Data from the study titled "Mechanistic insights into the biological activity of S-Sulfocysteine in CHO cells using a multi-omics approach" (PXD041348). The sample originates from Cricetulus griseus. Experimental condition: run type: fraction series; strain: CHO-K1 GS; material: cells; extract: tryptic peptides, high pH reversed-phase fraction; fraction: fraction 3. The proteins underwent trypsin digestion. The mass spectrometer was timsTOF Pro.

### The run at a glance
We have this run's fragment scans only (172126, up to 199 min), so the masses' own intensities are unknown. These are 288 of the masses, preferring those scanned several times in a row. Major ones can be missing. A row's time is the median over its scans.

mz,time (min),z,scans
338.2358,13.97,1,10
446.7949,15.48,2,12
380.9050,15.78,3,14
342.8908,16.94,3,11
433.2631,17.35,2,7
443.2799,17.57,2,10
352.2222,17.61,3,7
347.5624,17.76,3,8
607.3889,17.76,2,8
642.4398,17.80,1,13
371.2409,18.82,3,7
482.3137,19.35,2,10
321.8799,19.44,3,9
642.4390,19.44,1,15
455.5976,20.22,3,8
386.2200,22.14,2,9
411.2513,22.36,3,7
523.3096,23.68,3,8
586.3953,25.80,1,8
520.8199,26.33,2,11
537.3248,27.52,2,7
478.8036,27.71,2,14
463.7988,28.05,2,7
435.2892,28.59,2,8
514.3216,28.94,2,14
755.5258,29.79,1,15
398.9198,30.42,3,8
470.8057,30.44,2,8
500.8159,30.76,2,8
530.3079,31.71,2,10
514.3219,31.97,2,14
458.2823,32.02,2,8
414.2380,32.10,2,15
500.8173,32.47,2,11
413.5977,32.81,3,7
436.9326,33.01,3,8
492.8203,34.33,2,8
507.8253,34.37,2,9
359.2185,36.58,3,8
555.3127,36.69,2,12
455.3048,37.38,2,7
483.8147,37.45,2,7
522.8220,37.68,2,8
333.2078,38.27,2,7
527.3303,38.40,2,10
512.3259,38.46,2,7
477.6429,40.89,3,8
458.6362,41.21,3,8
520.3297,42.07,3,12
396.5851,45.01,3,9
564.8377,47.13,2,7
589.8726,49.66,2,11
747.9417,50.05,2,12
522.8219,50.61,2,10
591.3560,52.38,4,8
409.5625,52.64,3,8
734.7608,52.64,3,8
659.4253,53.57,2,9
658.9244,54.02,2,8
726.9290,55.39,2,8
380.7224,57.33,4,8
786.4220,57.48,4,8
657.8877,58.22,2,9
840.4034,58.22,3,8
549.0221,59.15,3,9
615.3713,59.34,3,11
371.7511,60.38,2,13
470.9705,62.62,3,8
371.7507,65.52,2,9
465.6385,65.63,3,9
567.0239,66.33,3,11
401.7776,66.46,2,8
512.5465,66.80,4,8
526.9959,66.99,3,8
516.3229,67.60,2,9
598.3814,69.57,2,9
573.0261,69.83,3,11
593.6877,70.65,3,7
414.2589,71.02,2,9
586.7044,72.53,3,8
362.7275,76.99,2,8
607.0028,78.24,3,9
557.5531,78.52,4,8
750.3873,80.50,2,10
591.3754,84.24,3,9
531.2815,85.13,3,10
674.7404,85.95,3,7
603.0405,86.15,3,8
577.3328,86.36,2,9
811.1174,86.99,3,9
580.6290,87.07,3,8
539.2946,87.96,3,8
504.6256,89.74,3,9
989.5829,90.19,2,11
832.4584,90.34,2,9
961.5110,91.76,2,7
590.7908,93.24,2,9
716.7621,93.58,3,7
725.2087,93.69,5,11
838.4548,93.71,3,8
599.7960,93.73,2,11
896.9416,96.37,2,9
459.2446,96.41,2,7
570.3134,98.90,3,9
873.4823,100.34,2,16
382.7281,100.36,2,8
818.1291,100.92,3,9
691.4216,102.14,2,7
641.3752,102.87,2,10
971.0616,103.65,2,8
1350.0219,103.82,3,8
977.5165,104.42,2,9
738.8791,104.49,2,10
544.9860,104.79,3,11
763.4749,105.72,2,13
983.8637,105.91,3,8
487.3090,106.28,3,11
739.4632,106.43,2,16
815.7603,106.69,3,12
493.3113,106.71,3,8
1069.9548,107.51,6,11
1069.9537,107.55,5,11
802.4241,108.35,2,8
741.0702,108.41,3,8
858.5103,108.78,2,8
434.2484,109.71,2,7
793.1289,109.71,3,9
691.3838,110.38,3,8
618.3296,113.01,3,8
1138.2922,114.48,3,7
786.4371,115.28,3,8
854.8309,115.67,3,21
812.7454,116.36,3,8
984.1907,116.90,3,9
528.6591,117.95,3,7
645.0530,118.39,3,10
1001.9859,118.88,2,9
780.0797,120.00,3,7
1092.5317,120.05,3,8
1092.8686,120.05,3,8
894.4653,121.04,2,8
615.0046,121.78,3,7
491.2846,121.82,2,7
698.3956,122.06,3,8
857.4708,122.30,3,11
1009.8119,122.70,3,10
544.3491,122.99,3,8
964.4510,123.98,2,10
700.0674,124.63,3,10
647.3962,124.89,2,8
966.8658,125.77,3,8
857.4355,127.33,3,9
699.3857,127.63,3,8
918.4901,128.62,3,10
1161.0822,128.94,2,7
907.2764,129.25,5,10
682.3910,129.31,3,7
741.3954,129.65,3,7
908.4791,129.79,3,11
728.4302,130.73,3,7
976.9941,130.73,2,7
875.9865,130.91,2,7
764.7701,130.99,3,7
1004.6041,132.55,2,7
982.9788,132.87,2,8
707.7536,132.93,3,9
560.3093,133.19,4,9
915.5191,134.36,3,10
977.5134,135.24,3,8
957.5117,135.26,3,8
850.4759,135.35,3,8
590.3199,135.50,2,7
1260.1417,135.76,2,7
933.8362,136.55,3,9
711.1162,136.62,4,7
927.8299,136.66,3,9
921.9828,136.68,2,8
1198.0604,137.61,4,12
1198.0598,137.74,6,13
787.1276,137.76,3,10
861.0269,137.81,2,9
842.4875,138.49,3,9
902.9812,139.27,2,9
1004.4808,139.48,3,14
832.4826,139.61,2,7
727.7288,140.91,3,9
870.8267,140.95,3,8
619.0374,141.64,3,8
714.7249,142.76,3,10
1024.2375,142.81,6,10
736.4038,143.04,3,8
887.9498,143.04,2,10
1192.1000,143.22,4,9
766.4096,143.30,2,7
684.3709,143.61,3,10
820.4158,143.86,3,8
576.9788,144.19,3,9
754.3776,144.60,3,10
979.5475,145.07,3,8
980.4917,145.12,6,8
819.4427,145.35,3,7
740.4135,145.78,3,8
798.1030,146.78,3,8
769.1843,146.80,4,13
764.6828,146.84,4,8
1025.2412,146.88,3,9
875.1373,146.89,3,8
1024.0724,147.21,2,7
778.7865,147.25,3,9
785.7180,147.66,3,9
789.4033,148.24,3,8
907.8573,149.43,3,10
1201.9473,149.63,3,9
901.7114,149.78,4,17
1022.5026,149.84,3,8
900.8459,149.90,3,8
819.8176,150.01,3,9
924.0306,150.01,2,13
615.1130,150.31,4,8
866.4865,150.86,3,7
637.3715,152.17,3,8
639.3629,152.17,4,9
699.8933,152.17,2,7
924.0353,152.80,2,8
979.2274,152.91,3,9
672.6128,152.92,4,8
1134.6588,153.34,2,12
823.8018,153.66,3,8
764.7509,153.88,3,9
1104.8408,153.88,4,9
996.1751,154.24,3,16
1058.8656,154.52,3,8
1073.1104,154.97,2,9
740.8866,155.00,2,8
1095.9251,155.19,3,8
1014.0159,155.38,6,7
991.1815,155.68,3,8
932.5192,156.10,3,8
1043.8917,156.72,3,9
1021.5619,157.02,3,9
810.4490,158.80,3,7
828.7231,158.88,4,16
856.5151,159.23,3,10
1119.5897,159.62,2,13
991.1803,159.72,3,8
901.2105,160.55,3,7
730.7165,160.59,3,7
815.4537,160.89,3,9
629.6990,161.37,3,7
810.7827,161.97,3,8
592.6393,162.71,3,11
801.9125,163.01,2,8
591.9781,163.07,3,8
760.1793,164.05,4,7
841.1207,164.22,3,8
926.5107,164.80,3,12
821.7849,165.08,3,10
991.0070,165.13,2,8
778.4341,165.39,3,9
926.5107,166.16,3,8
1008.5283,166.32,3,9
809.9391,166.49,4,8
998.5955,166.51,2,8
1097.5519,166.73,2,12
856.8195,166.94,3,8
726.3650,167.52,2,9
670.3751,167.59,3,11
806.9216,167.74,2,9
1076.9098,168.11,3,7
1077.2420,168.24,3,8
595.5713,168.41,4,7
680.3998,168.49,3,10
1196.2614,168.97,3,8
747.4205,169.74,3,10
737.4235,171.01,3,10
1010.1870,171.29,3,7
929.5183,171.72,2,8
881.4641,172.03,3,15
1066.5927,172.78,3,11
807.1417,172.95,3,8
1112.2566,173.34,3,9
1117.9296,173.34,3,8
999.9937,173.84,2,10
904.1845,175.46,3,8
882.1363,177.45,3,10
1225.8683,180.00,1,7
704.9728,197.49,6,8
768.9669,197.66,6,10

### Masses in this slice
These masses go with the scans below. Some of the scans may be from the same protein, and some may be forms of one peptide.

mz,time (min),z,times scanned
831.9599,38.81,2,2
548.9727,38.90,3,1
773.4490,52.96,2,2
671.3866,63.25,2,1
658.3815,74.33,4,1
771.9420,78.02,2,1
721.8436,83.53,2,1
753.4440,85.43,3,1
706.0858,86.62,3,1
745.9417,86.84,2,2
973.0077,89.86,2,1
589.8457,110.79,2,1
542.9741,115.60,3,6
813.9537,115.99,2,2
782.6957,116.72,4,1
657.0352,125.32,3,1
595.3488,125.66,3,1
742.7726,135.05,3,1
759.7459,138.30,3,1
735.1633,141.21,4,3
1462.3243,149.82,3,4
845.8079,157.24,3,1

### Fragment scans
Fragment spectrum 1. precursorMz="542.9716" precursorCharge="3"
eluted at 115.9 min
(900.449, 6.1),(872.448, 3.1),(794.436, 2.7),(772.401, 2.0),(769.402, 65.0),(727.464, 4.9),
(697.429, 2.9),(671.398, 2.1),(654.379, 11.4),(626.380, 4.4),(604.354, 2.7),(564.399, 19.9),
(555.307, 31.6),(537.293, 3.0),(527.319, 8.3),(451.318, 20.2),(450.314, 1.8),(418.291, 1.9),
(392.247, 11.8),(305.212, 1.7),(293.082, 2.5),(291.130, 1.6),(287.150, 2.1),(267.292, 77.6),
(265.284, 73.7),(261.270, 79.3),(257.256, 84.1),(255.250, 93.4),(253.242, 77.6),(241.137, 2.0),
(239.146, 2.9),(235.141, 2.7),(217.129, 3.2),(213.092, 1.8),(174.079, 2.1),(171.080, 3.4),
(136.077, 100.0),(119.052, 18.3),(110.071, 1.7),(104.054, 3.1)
Assignment: (+304.21)-SYVDMYLK(+304.21) - very high
From: DNA topoisomerase 2-alpha (TOP2A, P41515)
Assigned peaks:
- 104.054: imm(M)
- 136.077: imm(Y)
- 305.212: tag ion
- 392.247: b1
- 451.318: y1
- 527.319: a2
- 537.293: prec-17^3
- 555.307: b2
- 564.399: y2
- 626.380: a3
- 654.379: b3
- 727.464: y3
- 769.402: b4
- 872.448: a5
- 900.449: b5

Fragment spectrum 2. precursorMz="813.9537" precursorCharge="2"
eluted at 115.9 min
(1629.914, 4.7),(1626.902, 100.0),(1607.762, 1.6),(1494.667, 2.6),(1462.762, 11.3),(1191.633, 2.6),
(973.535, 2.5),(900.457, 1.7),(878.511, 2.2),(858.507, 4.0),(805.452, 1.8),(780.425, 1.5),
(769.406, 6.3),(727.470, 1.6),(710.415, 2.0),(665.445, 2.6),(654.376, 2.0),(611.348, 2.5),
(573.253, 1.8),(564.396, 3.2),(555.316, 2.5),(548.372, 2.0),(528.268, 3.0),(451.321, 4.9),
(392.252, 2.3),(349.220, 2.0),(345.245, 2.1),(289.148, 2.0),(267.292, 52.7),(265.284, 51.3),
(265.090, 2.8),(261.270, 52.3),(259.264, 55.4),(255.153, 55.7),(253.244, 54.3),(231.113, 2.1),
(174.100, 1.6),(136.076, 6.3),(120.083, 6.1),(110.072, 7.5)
Same neutral mass as scan 1, at another charge and at about the same time. Shared peaks include that scan's b1, b2, b3, b4, b5, y1, y2 and y3.
Assignment: (+304.21)-SYVDMYLK(+304.21) - high
From: DNA topoisomerase 2-alpha (TOP2A, P41515)
Assigned peaks:
- 136.076: imm(Y)
- 392.252: b1
- 451.321: y1
- 555.316: b2
- 564.396: y2
- 654.376: b3
- 727.470: y3
- 769.406: b4
- 805.452: prec-17^2
- 858.507: y4
- 900.457: b5
- 973.535: y5
- 1626.902: prec

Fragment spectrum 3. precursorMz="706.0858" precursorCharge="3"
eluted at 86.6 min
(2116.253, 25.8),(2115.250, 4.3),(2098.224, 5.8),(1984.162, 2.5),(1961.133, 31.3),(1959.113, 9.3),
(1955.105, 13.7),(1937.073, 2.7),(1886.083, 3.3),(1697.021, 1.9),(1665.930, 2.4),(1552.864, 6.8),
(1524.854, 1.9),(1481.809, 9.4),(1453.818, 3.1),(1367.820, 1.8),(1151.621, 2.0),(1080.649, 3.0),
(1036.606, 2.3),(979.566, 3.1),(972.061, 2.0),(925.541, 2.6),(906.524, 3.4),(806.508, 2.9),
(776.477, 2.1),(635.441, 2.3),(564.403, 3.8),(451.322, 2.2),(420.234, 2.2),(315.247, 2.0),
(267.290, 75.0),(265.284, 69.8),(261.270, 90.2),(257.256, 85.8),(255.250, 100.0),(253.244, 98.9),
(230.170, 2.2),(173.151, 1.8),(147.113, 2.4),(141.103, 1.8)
Assignment: (+304.21)-DK(+304.21)LDETGNALK(+304.21) - high
From: DNA topoisomerase 2-alpha (TOP2A, P41515)
Assigned peaks:
- 420.234: b1
- 451.322: y1
- 564.403: y2
- 635.441: y3
- 806.508: y5
- 1036.606: y7
- 1080.649: b4
- 1151.621: y8
- 1453.818: a8
- 1481.809: b8
- 1524.854: a9
- 1552.864: b9
- 1665.930: b10
- 1697.021: y10
- 2116.253: prec

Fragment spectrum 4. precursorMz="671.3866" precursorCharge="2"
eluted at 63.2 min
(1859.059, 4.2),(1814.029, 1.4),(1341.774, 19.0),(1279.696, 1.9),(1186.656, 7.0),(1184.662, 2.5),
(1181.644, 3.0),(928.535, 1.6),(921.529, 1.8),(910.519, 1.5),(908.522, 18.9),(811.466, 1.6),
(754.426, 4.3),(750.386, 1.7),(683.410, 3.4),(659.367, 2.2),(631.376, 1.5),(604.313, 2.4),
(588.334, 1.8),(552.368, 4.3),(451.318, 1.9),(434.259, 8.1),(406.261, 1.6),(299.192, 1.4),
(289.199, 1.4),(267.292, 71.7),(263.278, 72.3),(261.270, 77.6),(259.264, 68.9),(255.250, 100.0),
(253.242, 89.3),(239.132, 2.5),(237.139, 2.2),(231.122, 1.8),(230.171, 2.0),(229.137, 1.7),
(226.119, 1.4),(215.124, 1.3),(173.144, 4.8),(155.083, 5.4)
Assignment: (+304.21)-EPGAMTK(+304.21) - high
From: DNA topoisomerase 2-alpha (TOP2A, P41515)
Assigned peaks:
- 406.261: a1
- 434.259: b1
- 451.318: y1
- 552.368: y2
- 588.334: b3
- 631.376: a4
- 659.367: b4
- 683.410: y3
- 811.466: y5
- 908.522: y6
- 1341.774: prec

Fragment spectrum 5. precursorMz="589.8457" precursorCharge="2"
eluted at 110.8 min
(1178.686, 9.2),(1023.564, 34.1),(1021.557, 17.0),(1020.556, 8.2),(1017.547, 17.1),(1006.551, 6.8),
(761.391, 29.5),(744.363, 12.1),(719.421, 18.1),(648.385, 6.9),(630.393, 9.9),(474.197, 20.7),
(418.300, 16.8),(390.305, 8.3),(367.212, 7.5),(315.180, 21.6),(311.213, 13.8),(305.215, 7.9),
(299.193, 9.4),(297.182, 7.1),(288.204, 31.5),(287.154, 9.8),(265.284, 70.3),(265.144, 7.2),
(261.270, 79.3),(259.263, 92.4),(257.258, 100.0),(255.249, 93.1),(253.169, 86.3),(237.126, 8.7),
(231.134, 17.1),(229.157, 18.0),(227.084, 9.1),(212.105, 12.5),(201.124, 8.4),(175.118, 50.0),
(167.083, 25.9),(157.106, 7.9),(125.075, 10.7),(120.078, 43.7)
Assignment: no confident match

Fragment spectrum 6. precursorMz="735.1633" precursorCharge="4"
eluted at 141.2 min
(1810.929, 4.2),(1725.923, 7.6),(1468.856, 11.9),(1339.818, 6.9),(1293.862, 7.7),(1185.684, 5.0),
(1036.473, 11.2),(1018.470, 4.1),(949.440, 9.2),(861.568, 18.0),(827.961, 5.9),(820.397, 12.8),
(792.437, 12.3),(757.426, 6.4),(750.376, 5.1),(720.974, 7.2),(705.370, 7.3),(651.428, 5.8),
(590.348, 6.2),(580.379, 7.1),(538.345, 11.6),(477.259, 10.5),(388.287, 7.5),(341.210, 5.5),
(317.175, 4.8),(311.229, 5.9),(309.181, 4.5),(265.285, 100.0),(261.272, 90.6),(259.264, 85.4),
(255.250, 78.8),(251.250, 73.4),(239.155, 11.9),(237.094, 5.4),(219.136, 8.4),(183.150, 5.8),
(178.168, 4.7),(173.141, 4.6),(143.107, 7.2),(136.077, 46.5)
Assignment: (+304.21)-DGIDDESYGQIFK(+304.21)PIISK(+304.21) - very high
From: Histone deacetylase 2 (Hdac2, A0A9J7FE54)
Assigned peaks:
- 136.077: imm(Y)
- 477.259: b2
- 538.345: y2
- 580.379: y10^3
- 590.348: b3
- 651.428: y3
- 705.370: b4
- 720.974: y7^2
- 820.397: b5
- 861.568: y5
- 949.440: b6
- 1018.470: b7-18
- 1036.473: b7
- 1293.862: y6

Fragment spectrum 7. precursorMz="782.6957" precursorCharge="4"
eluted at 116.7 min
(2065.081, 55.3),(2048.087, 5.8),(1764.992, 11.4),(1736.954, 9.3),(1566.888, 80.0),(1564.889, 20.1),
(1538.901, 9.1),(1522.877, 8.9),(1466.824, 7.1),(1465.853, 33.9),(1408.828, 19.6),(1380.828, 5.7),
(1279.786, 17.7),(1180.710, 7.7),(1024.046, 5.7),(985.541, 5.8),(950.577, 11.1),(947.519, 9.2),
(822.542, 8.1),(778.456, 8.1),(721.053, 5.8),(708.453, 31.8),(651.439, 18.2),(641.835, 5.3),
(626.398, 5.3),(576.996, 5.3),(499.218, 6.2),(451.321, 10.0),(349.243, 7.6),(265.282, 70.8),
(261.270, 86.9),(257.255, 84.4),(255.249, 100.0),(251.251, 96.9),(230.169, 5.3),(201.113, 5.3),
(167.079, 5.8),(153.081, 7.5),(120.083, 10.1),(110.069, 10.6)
Assignment: (+304.21)-IK(+304.21)SENVEGTPTENGLELGSLK(+304.21) - very high
From: DNA topoisomerase 2-alpha (TOP2A, P41515)
Assigned peaks:
- 451.321: y1
- 651.439: y3
- 708.453: y4
- 947.519: b12^2
- 950.577: y6
- 1024.046: b14-18^2
- 1180.710: b5
- 1279.786: b6
- 1380.828: a7
- 1408.828: b7
- 1465.853: b8
- 1538.901: a9
- 1566.888: b9
- 1764.992: b11
- 2048.087: b14-17
- 2065.081: b14

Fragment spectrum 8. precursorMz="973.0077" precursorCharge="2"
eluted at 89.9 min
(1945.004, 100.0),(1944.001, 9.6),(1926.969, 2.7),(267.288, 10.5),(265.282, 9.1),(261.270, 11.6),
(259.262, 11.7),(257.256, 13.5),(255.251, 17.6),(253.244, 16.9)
Assignment: (+304.21)-NGAEGIGTGWSC(+57.02)K(+304.21) - low
From: DNA topoisomerase 2-alpha (TOP2A, P41515), if the peptide is right
Assigned peaks:
- 1945.004: prec

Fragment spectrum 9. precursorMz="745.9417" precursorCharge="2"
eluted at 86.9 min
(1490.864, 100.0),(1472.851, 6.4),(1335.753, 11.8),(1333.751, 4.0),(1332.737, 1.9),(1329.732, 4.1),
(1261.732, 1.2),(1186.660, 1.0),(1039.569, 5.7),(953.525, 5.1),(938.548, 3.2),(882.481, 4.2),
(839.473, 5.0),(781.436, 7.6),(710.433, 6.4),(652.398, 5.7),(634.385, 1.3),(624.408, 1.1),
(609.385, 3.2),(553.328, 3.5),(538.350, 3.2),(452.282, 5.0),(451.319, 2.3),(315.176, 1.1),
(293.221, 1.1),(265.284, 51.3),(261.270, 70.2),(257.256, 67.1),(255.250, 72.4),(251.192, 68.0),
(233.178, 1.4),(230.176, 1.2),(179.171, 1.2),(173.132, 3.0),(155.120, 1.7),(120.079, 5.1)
Assignment: (+304.21)-FTVETASK(+304.21) - high
From: DNA topoisomerase 2-alpha (TOP2A, P41515)
Assigned peaks:
- 120.079: imm(F)
- 451.319: y1
- 452.282: b1
- 538.350: y2
- 553.328: b2
- 609.385: y3
- 624.408: a3
- 634.385: b3-18
- 652.398: b3
- 710.433: y4
- 781.436: b4
- 839.473: y5
- 882.481: b5
- 938.548: y6
- 953.525: b6
- 1490.864: prec

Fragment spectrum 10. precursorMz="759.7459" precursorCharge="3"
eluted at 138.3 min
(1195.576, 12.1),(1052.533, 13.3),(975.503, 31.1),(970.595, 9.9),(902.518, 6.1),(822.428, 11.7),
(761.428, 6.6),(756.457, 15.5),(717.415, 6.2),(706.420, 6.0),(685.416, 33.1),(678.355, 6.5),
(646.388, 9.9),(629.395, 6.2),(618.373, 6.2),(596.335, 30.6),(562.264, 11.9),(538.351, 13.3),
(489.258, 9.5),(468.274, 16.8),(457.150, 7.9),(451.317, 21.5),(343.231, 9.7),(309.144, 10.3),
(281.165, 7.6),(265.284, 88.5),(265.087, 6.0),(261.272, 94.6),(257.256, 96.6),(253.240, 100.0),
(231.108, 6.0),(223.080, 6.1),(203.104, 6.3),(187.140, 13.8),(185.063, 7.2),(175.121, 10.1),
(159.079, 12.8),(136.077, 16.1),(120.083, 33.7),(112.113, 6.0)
Assignment: (+304.21)-YAGPEDDAAITLAFSK(+304.21) - very high
From: a variant or close relative of DNA topoisomerase 2-alpha (TOP2A, P41515)
Assigned peaks:
- 120.083: imm(F)
- 136.077: imm(Y)
- 451.317: y1
- 468.274: b1
- 538.351: y2
- 596.335: b3
- 685.416: y3
- 756.457: y4
- 822.428: b5
- 970.595: y6

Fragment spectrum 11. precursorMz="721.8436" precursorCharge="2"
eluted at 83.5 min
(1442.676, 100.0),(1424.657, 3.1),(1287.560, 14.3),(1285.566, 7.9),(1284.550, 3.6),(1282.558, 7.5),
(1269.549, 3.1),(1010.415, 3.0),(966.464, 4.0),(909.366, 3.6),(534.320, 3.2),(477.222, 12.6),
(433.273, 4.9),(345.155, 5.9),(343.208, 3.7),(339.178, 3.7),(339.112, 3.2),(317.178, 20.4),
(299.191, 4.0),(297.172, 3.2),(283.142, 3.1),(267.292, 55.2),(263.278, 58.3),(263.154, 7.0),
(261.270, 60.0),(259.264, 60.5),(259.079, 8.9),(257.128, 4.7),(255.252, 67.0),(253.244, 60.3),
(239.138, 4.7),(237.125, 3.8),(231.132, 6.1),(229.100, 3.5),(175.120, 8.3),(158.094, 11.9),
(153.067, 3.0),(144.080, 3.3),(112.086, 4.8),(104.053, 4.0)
Assignment: (+304.21)-QTWMDNMGR - high
From: DNA topoisomerase 2-alpha (TOP2A, P41515)
Assigned peaks:
- 104.053: imm(M)
- 112.086: imm(R-17)
- 158.094: y1-17
- 175.120: y1
- 433.273: b1
- 477.222: y4
- 534.320: b2
- 909.366: y7
- 966.464: b5
- 1010.415: y8
- 1442.676: prec

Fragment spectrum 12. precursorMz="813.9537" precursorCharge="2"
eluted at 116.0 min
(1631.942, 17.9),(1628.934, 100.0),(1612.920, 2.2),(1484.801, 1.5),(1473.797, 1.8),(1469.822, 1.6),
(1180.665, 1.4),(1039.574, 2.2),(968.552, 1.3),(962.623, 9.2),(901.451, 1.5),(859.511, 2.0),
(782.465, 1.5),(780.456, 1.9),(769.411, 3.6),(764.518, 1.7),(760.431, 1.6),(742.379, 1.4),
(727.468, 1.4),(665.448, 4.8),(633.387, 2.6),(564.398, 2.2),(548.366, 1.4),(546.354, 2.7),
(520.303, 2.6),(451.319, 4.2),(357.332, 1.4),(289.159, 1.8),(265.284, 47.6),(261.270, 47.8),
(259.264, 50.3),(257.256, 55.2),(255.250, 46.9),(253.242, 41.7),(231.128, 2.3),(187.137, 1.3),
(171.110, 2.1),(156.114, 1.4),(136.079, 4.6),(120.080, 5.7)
The same precursor as scan 2 and at about the same time. Shared peaks include scan 2's b4, y1, y2 and y3.
Assignment: (+304.21)-SYVDMYLK(+304.21) - high
From: DNA topoisomerase 2-alpha (TOP2A, P41515)
Assigned peaks:
- 451.319: y1
- 564.398: y2
- 727.468: y3
- 769.411: b4

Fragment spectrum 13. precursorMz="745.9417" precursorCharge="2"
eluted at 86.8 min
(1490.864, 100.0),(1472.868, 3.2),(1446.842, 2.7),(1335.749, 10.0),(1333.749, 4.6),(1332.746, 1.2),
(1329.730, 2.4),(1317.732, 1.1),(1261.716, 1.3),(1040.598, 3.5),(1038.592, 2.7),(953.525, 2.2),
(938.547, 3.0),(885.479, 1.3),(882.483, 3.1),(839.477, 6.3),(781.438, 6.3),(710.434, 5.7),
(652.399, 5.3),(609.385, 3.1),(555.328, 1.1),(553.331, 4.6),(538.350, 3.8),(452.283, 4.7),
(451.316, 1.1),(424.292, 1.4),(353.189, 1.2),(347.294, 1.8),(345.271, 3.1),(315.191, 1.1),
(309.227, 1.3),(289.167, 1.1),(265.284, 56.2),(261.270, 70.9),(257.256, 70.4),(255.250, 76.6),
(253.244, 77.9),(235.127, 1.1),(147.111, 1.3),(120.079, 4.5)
Same precursor as scan 9 and at about the same time. Recurring here: scan 9's b5, b6, y1, y2, y3, y4, y5 and y6.
Assignment: (+304.21)-FTVETASK(+304.21) - high
From: DNA topoisomerase 2-alpha (TOP2A, P41515)
Assigned peaks:
- 120.079: imm(F)
- 424.292: a1
- 451.316: y1
- 452.283: b1
- 538.350: y2
- 553.331: b2
- 609.385: y3
- 652.399: b3
- 710.434: y4
- 781.438: b4
- 839.477: y5
- 882.483: b5
- 938.547: y6
- 953.525: b6
- 1490.864: prec

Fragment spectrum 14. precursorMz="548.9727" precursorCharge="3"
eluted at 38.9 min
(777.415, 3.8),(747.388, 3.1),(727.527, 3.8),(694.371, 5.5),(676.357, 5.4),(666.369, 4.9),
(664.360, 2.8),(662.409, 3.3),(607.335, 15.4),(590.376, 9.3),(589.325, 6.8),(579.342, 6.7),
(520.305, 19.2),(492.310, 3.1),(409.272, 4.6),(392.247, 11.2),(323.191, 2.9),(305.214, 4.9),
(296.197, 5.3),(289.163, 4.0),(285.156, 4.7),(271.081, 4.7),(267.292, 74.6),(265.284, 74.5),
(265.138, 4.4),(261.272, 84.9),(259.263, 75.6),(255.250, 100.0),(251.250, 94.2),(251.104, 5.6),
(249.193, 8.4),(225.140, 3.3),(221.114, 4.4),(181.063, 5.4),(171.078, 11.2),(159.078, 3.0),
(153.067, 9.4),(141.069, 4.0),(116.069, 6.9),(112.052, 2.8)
Assignment: (+304.21)-SQSSTSTAGT(-18.01)K(+304.21) - very low; else (+304.21)-SQSST(-18.01)STAGTK(+304.21) - very low; else (+304.21)-SQSSTST(-18.01)AGTK(+304.21) - very low
The peaks do not settle the modification site.
From: DNA topoisomerase 2-alpha (TOP2A, P41515), if the peptide is right
Assigned peaks, taking the likeliest candidate:
- 296.197: y3^2
- 305.214: tag ion
- 392.247: b1
- 492.310: a2
- 520.305: b2
- 579.342: a3
- 589.325: b3-18
- 607.335: b3
- 662.409: y4
- 676.357: b4-18
- 694.371: b4
- 777.415: b5-18

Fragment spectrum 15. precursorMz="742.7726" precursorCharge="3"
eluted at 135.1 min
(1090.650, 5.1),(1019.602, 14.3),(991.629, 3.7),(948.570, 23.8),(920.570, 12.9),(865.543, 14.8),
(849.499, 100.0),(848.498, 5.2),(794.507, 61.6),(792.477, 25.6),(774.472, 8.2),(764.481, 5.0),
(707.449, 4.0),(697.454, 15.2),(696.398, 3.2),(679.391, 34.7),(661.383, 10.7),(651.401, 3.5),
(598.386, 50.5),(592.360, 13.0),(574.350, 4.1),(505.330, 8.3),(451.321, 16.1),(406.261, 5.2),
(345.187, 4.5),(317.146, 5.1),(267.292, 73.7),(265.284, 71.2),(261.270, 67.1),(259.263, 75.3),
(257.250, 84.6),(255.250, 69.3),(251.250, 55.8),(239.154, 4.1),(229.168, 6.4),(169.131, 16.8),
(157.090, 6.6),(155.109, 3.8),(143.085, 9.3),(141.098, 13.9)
Assignment: (+304.21)-TVSSLGVAADGVAPVFK(+304.21) - very high
From: WW domain-binding protein 4 (Wbp4, A0A8C2LEM4)
Assigned peaks:
- 406.261: b1
- 451.321: y1
- 505.330: b2
- 574.350: b3-18
- 592.360: b3
- 598.386: y2
- 651.401: a4
- 661.383: b4-18
- 679.391: b4
- 697.454: y3
- 764.481: a5
- 792.477: b5
- 794.507: y4
- 849.499: b6
- 865.543: y5
- 920.570: a7
- 948.570: b7
- 1019.602: b8
- 1090.650: b9

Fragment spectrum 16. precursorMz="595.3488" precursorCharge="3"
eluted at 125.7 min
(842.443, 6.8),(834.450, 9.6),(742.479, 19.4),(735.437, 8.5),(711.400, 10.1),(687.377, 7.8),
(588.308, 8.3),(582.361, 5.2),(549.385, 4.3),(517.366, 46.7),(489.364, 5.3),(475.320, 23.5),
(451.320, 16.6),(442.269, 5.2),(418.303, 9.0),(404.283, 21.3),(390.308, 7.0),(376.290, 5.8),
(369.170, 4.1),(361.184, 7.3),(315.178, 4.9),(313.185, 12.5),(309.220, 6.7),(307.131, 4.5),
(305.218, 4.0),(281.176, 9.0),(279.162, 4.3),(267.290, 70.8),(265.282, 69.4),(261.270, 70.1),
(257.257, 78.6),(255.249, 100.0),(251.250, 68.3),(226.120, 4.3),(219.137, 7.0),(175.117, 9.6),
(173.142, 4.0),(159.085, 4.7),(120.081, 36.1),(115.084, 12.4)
Assignment: (+304.21)-VIPQVTMEMK(+304.21) - very high
From: DNA topoisomerase 2-alpha (TOP2A, P41515)
Assigned peaks:
- 376.290: a1
- 404.283: b1
- 451.320: y1
- 517.366: b2
- 582.361: y2
- 711.400: y3
- 742.479: b4
- 842.443: y4

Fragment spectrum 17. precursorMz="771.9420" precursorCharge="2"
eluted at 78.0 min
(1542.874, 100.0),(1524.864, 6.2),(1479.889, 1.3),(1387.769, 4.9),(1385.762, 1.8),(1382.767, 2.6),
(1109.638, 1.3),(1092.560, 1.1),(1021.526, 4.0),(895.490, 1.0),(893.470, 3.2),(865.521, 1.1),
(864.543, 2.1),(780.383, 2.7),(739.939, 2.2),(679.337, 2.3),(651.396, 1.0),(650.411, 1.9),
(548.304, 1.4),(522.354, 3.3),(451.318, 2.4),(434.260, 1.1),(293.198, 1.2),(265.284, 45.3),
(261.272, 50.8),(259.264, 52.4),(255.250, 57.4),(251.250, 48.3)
Assignment: (+304.21)-ENMTLQAK(+304.21) - high
From: DNA topoisomerase 2-alpha (TOP2A, P41515)
Assigned peaks:
- 434.260: b1
- 451.318: y1
- 522.354: y2
- 548.304: b2
- 650.411: y3
- 679.337: b3
- 780.383: b4
- 864.543: y5
- 893.470: b5
- 1021.526: b6
- 1092.560: b7
- 1109.638: y7
- 1542.874: prec

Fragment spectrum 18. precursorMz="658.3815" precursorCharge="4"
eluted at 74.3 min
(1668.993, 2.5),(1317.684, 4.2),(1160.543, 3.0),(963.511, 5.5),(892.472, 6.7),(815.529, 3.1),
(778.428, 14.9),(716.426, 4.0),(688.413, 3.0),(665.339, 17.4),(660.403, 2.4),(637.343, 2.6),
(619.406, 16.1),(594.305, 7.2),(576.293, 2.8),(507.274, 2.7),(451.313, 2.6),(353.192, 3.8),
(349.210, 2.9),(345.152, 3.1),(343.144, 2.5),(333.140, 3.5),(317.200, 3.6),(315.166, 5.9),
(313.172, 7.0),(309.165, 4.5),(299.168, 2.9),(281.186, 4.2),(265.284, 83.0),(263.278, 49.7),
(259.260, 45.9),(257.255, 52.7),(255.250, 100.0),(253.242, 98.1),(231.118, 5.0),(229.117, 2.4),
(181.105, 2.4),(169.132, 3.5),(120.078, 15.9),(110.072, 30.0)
Assignment: (+304.21)-SDSALNAHGPEK(+304.21)PVPAK(+304.21) - very high
From: DNA topoisomerase 2-alpha (TOP2A, P41515)
Assigned peaks:
- 110.072: imm(H)
- 451.313: y1
- 507.274: b2
- 576.293: b3-18
- 594.305: b3
- 619.406: y3
- 637.343: a4
- 665.339: b4
- 778.428: b5
- 815.529: y5
- 892.472: b6
- 963.511: b7

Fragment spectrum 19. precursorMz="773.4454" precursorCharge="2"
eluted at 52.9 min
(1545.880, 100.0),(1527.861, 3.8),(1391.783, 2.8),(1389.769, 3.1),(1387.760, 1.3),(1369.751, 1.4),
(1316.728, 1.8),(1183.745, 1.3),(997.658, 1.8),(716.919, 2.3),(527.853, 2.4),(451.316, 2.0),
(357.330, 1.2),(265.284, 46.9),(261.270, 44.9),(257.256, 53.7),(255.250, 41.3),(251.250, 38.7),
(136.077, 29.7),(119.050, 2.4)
Assignment: (+42.01)-AYSQGGGK(+304.21)K(+304.21) - high
From: Histone deacetylase 2 (Hdac2, A0A9J7FE54)
Assigned peaks:
- 136.077: imm(Y)
- 451.316: y1
- 527.853: y5^2
- 716.919: y8^2
- 997.658: y4
- 1545.880: prec

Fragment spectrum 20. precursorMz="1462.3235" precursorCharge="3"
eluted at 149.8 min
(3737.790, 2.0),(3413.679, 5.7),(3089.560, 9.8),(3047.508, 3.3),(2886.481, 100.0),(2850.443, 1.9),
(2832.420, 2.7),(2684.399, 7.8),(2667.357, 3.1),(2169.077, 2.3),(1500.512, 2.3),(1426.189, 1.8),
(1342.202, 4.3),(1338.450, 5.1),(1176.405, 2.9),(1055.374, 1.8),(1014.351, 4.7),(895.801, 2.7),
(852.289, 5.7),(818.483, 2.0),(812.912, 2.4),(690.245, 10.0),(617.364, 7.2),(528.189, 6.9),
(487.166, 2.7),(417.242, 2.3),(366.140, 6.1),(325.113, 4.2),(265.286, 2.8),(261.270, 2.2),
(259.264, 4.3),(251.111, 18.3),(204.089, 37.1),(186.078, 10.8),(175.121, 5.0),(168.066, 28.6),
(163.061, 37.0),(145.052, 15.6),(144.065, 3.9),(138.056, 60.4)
Assignment: unassigned

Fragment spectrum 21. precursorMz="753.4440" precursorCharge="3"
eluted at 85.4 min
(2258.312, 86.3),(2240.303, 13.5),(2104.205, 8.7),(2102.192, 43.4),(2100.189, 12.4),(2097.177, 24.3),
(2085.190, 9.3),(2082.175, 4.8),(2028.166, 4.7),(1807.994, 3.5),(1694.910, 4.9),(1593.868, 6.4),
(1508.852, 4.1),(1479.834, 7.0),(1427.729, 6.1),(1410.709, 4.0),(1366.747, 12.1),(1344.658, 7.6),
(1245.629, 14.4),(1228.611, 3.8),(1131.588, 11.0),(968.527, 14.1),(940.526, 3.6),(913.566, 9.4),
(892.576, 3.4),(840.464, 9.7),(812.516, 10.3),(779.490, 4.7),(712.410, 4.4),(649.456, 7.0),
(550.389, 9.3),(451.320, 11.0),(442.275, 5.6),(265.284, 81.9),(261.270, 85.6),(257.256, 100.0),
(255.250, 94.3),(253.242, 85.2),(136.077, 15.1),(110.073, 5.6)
Assignment: (+304.21)-NEK(+304.21)EQELNTLK(+304.21) - high
From: DNA topoisomerase 2-alpha (TOP2A, P41515)
Assigned peaks:
- 451.320: y1
- 779.490: y4
- 892.576: y5
- 1366.747: b6
- 1479.834: b7
- 1593.868: b8
- 1694.910: b9
- 1807.994: b10
- 2258.312: prec

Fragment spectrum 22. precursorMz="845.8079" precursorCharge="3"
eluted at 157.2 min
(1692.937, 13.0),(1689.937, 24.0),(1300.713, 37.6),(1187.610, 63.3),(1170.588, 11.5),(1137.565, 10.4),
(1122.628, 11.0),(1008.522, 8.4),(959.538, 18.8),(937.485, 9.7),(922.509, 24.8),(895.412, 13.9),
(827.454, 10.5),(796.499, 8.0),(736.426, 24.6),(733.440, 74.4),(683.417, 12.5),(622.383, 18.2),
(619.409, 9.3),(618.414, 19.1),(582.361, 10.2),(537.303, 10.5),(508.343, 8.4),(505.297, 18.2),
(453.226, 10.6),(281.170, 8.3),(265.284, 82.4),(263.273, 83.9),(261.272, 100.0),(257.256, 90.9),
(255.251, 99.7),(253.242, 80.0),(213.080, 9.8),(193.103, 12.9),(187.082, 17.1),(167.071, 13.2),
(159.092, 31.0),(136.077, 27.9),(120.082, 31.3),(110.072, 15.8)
Assignment: (+304.21)-VTIDPENNLISIWNNGK(+304.21) - very high
From: DNA topoisomerase 2-alpha (TOP2A, P41515)
Assigned peaks:
- 159.092: imm(W)
- 508.343: y2
- 618.414: b3
- 622.383: y3
- 733.440: b4
- 736.426: y4
- 922.509: y5
- 959.538: b6
- 1122.628: y7
- 1170.588: b8-17
- 1187.610: b8
- 1300.713: b9

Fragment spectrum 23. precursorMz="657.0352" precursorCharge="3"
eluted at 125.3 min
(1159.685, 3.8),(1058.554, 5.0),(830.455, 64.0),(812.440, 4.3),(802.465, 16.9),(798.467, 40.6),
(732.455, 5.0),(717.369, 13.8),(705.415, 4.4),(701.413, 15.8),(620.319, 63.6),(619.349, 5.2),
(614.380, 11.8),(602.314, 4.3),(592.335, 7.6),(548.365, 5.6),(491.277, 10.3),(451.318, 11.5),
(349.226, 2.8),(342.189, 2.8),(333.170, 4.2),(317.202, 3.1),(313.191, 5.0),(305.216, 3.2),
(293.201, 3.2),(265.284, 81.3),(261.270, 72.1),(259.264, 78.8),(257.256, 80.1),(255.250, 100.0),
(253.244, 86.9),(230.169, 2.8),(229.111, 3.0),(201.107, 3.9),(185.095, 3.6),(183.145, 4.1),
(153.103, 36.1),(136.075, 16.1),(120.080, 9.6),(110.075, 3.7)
Assignment: (+304.21)-GEEPLPMLPSYK(+304.21) - very high
From: DNA topoisomerase 2-alpha (TOP2A, P41515)
Assigned peaks:
- 136.075: imm(Y)
- 305.216: tag ion
- 451.318: y1
- 491.277: b2
- 602.314: b3-18
- 614.380: y2
- 620.319: b3
- 701.413: y3
- 717.369: b4
- 798.467: y4
- 802.465: a5
- 812.440: b5-18
- 830.455: b5
- 1058.554: b7

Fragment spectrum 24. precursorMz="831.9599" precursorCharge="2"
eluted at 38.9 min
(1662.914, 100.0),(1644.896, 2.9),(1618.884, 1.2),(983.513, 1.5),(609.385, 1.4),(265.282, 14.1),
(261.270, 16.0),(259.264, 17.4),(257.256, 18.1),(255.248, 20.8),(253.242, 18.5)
Assignment: (+304.21)-SQSSTSTAGTK(+304.21) - low
From: DNA topoisomerase 2-alpha (TOP2A, P41515), if the peptide is right
Assigned peaks:
- 609.385: y3
- 983.513: b7
- 1662.914: prec

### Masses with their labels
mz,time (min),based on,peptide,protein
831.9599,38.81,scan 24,(+304.21)-SQSSTSTAGTK(+304.21) (uncertain),"TOP2A, if the peptide is right"
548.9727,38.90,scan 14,(+304.21)-SQSSTSTAGT(-18.01)K(+304.21) (only a guess),"TOP2A, if the peptide is right"
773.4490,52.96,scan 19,(+42.01)-AYSQGGGK(+304.21)K(+304.21),Hdac2
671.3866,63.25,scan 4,(+304.21)-EPGAMTK(+304.21),TOP2A
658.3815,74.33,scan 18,(+304.21)-SDSALNAHGPEK(+304.21)PVPAK(+304.21),TOP2A
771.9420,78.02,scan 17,(+304.21)-ENMTLQAK(+304.21),TOP2A
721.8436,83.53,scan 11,(+304.21)-QTWMDNMGR,TOP2A
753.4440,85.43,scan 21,(+304.21)-NEK(+304.21)EQELNTLK(+304.21),TOP2A
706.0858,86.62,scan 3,(+304.21)-DK(+304.21)LDETGNALK(+304.21),TOP2A
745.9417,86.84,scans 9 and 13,(+304.21)-FTVETASK(+304.21),TOP2A
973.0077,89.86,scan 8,(+304.21)-NGAEGIGTGWSC(+57.02)K(+304.21) (uncertain),"TOP2A, if the peptide is right"
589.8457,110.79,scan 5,unknown,-
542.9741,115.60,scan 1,(+304.21)-SYVDMYLK(+304.21),TOP2A
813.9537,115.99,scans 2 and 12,(+304.21)-SYVDMYLK(+304.21),TOP2A
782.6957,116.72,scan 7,(+304.21)-IK(+304.21)SENVEGTPTENGLELGSLK(+304.21),TOP2A
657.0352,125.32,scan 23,(+304.21)-GEEPLPMLPSYK(+304.21),TOP2A
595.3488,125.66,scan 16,(+304.21)-VIPQVTMEMK(+304.21),TOP2A
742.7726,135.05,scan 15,(+304.21)-TVSSLGVAADGVAPVFK(+304.21),Wbp4
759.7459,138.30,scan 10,(+304.21)-YAGPEDDAAITLAFSK(+304.21),a variant or close relative of TOP2A
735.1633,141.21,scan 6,(+304.21)-DGIDDESYGQIFK(+304.21)PIISK(+304.21),Hdac2
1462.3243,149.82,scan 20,unknown,-
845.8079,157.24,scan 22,(+304.21)-VTIDPENNLISIWNNGK(+304.21),TOP2A

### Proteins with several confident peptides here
- Scans 1, 2, 3, 4, 7, 9, 10, 11, 12, 13, 16, 17, 18, 21, 22 and 23: 13 peptides of DNA topoisomerase 2-alpha (TOP2A, P41515) or of its close relatives. Scans 8, 14 and 24 may belong here too.
- Scans 6 and 19: 2 peptides of Histone deacetylase 2 (Hdac2, A0A9J7FE54). These scans cover residues 2-10 and 231-248 of its 488 residues.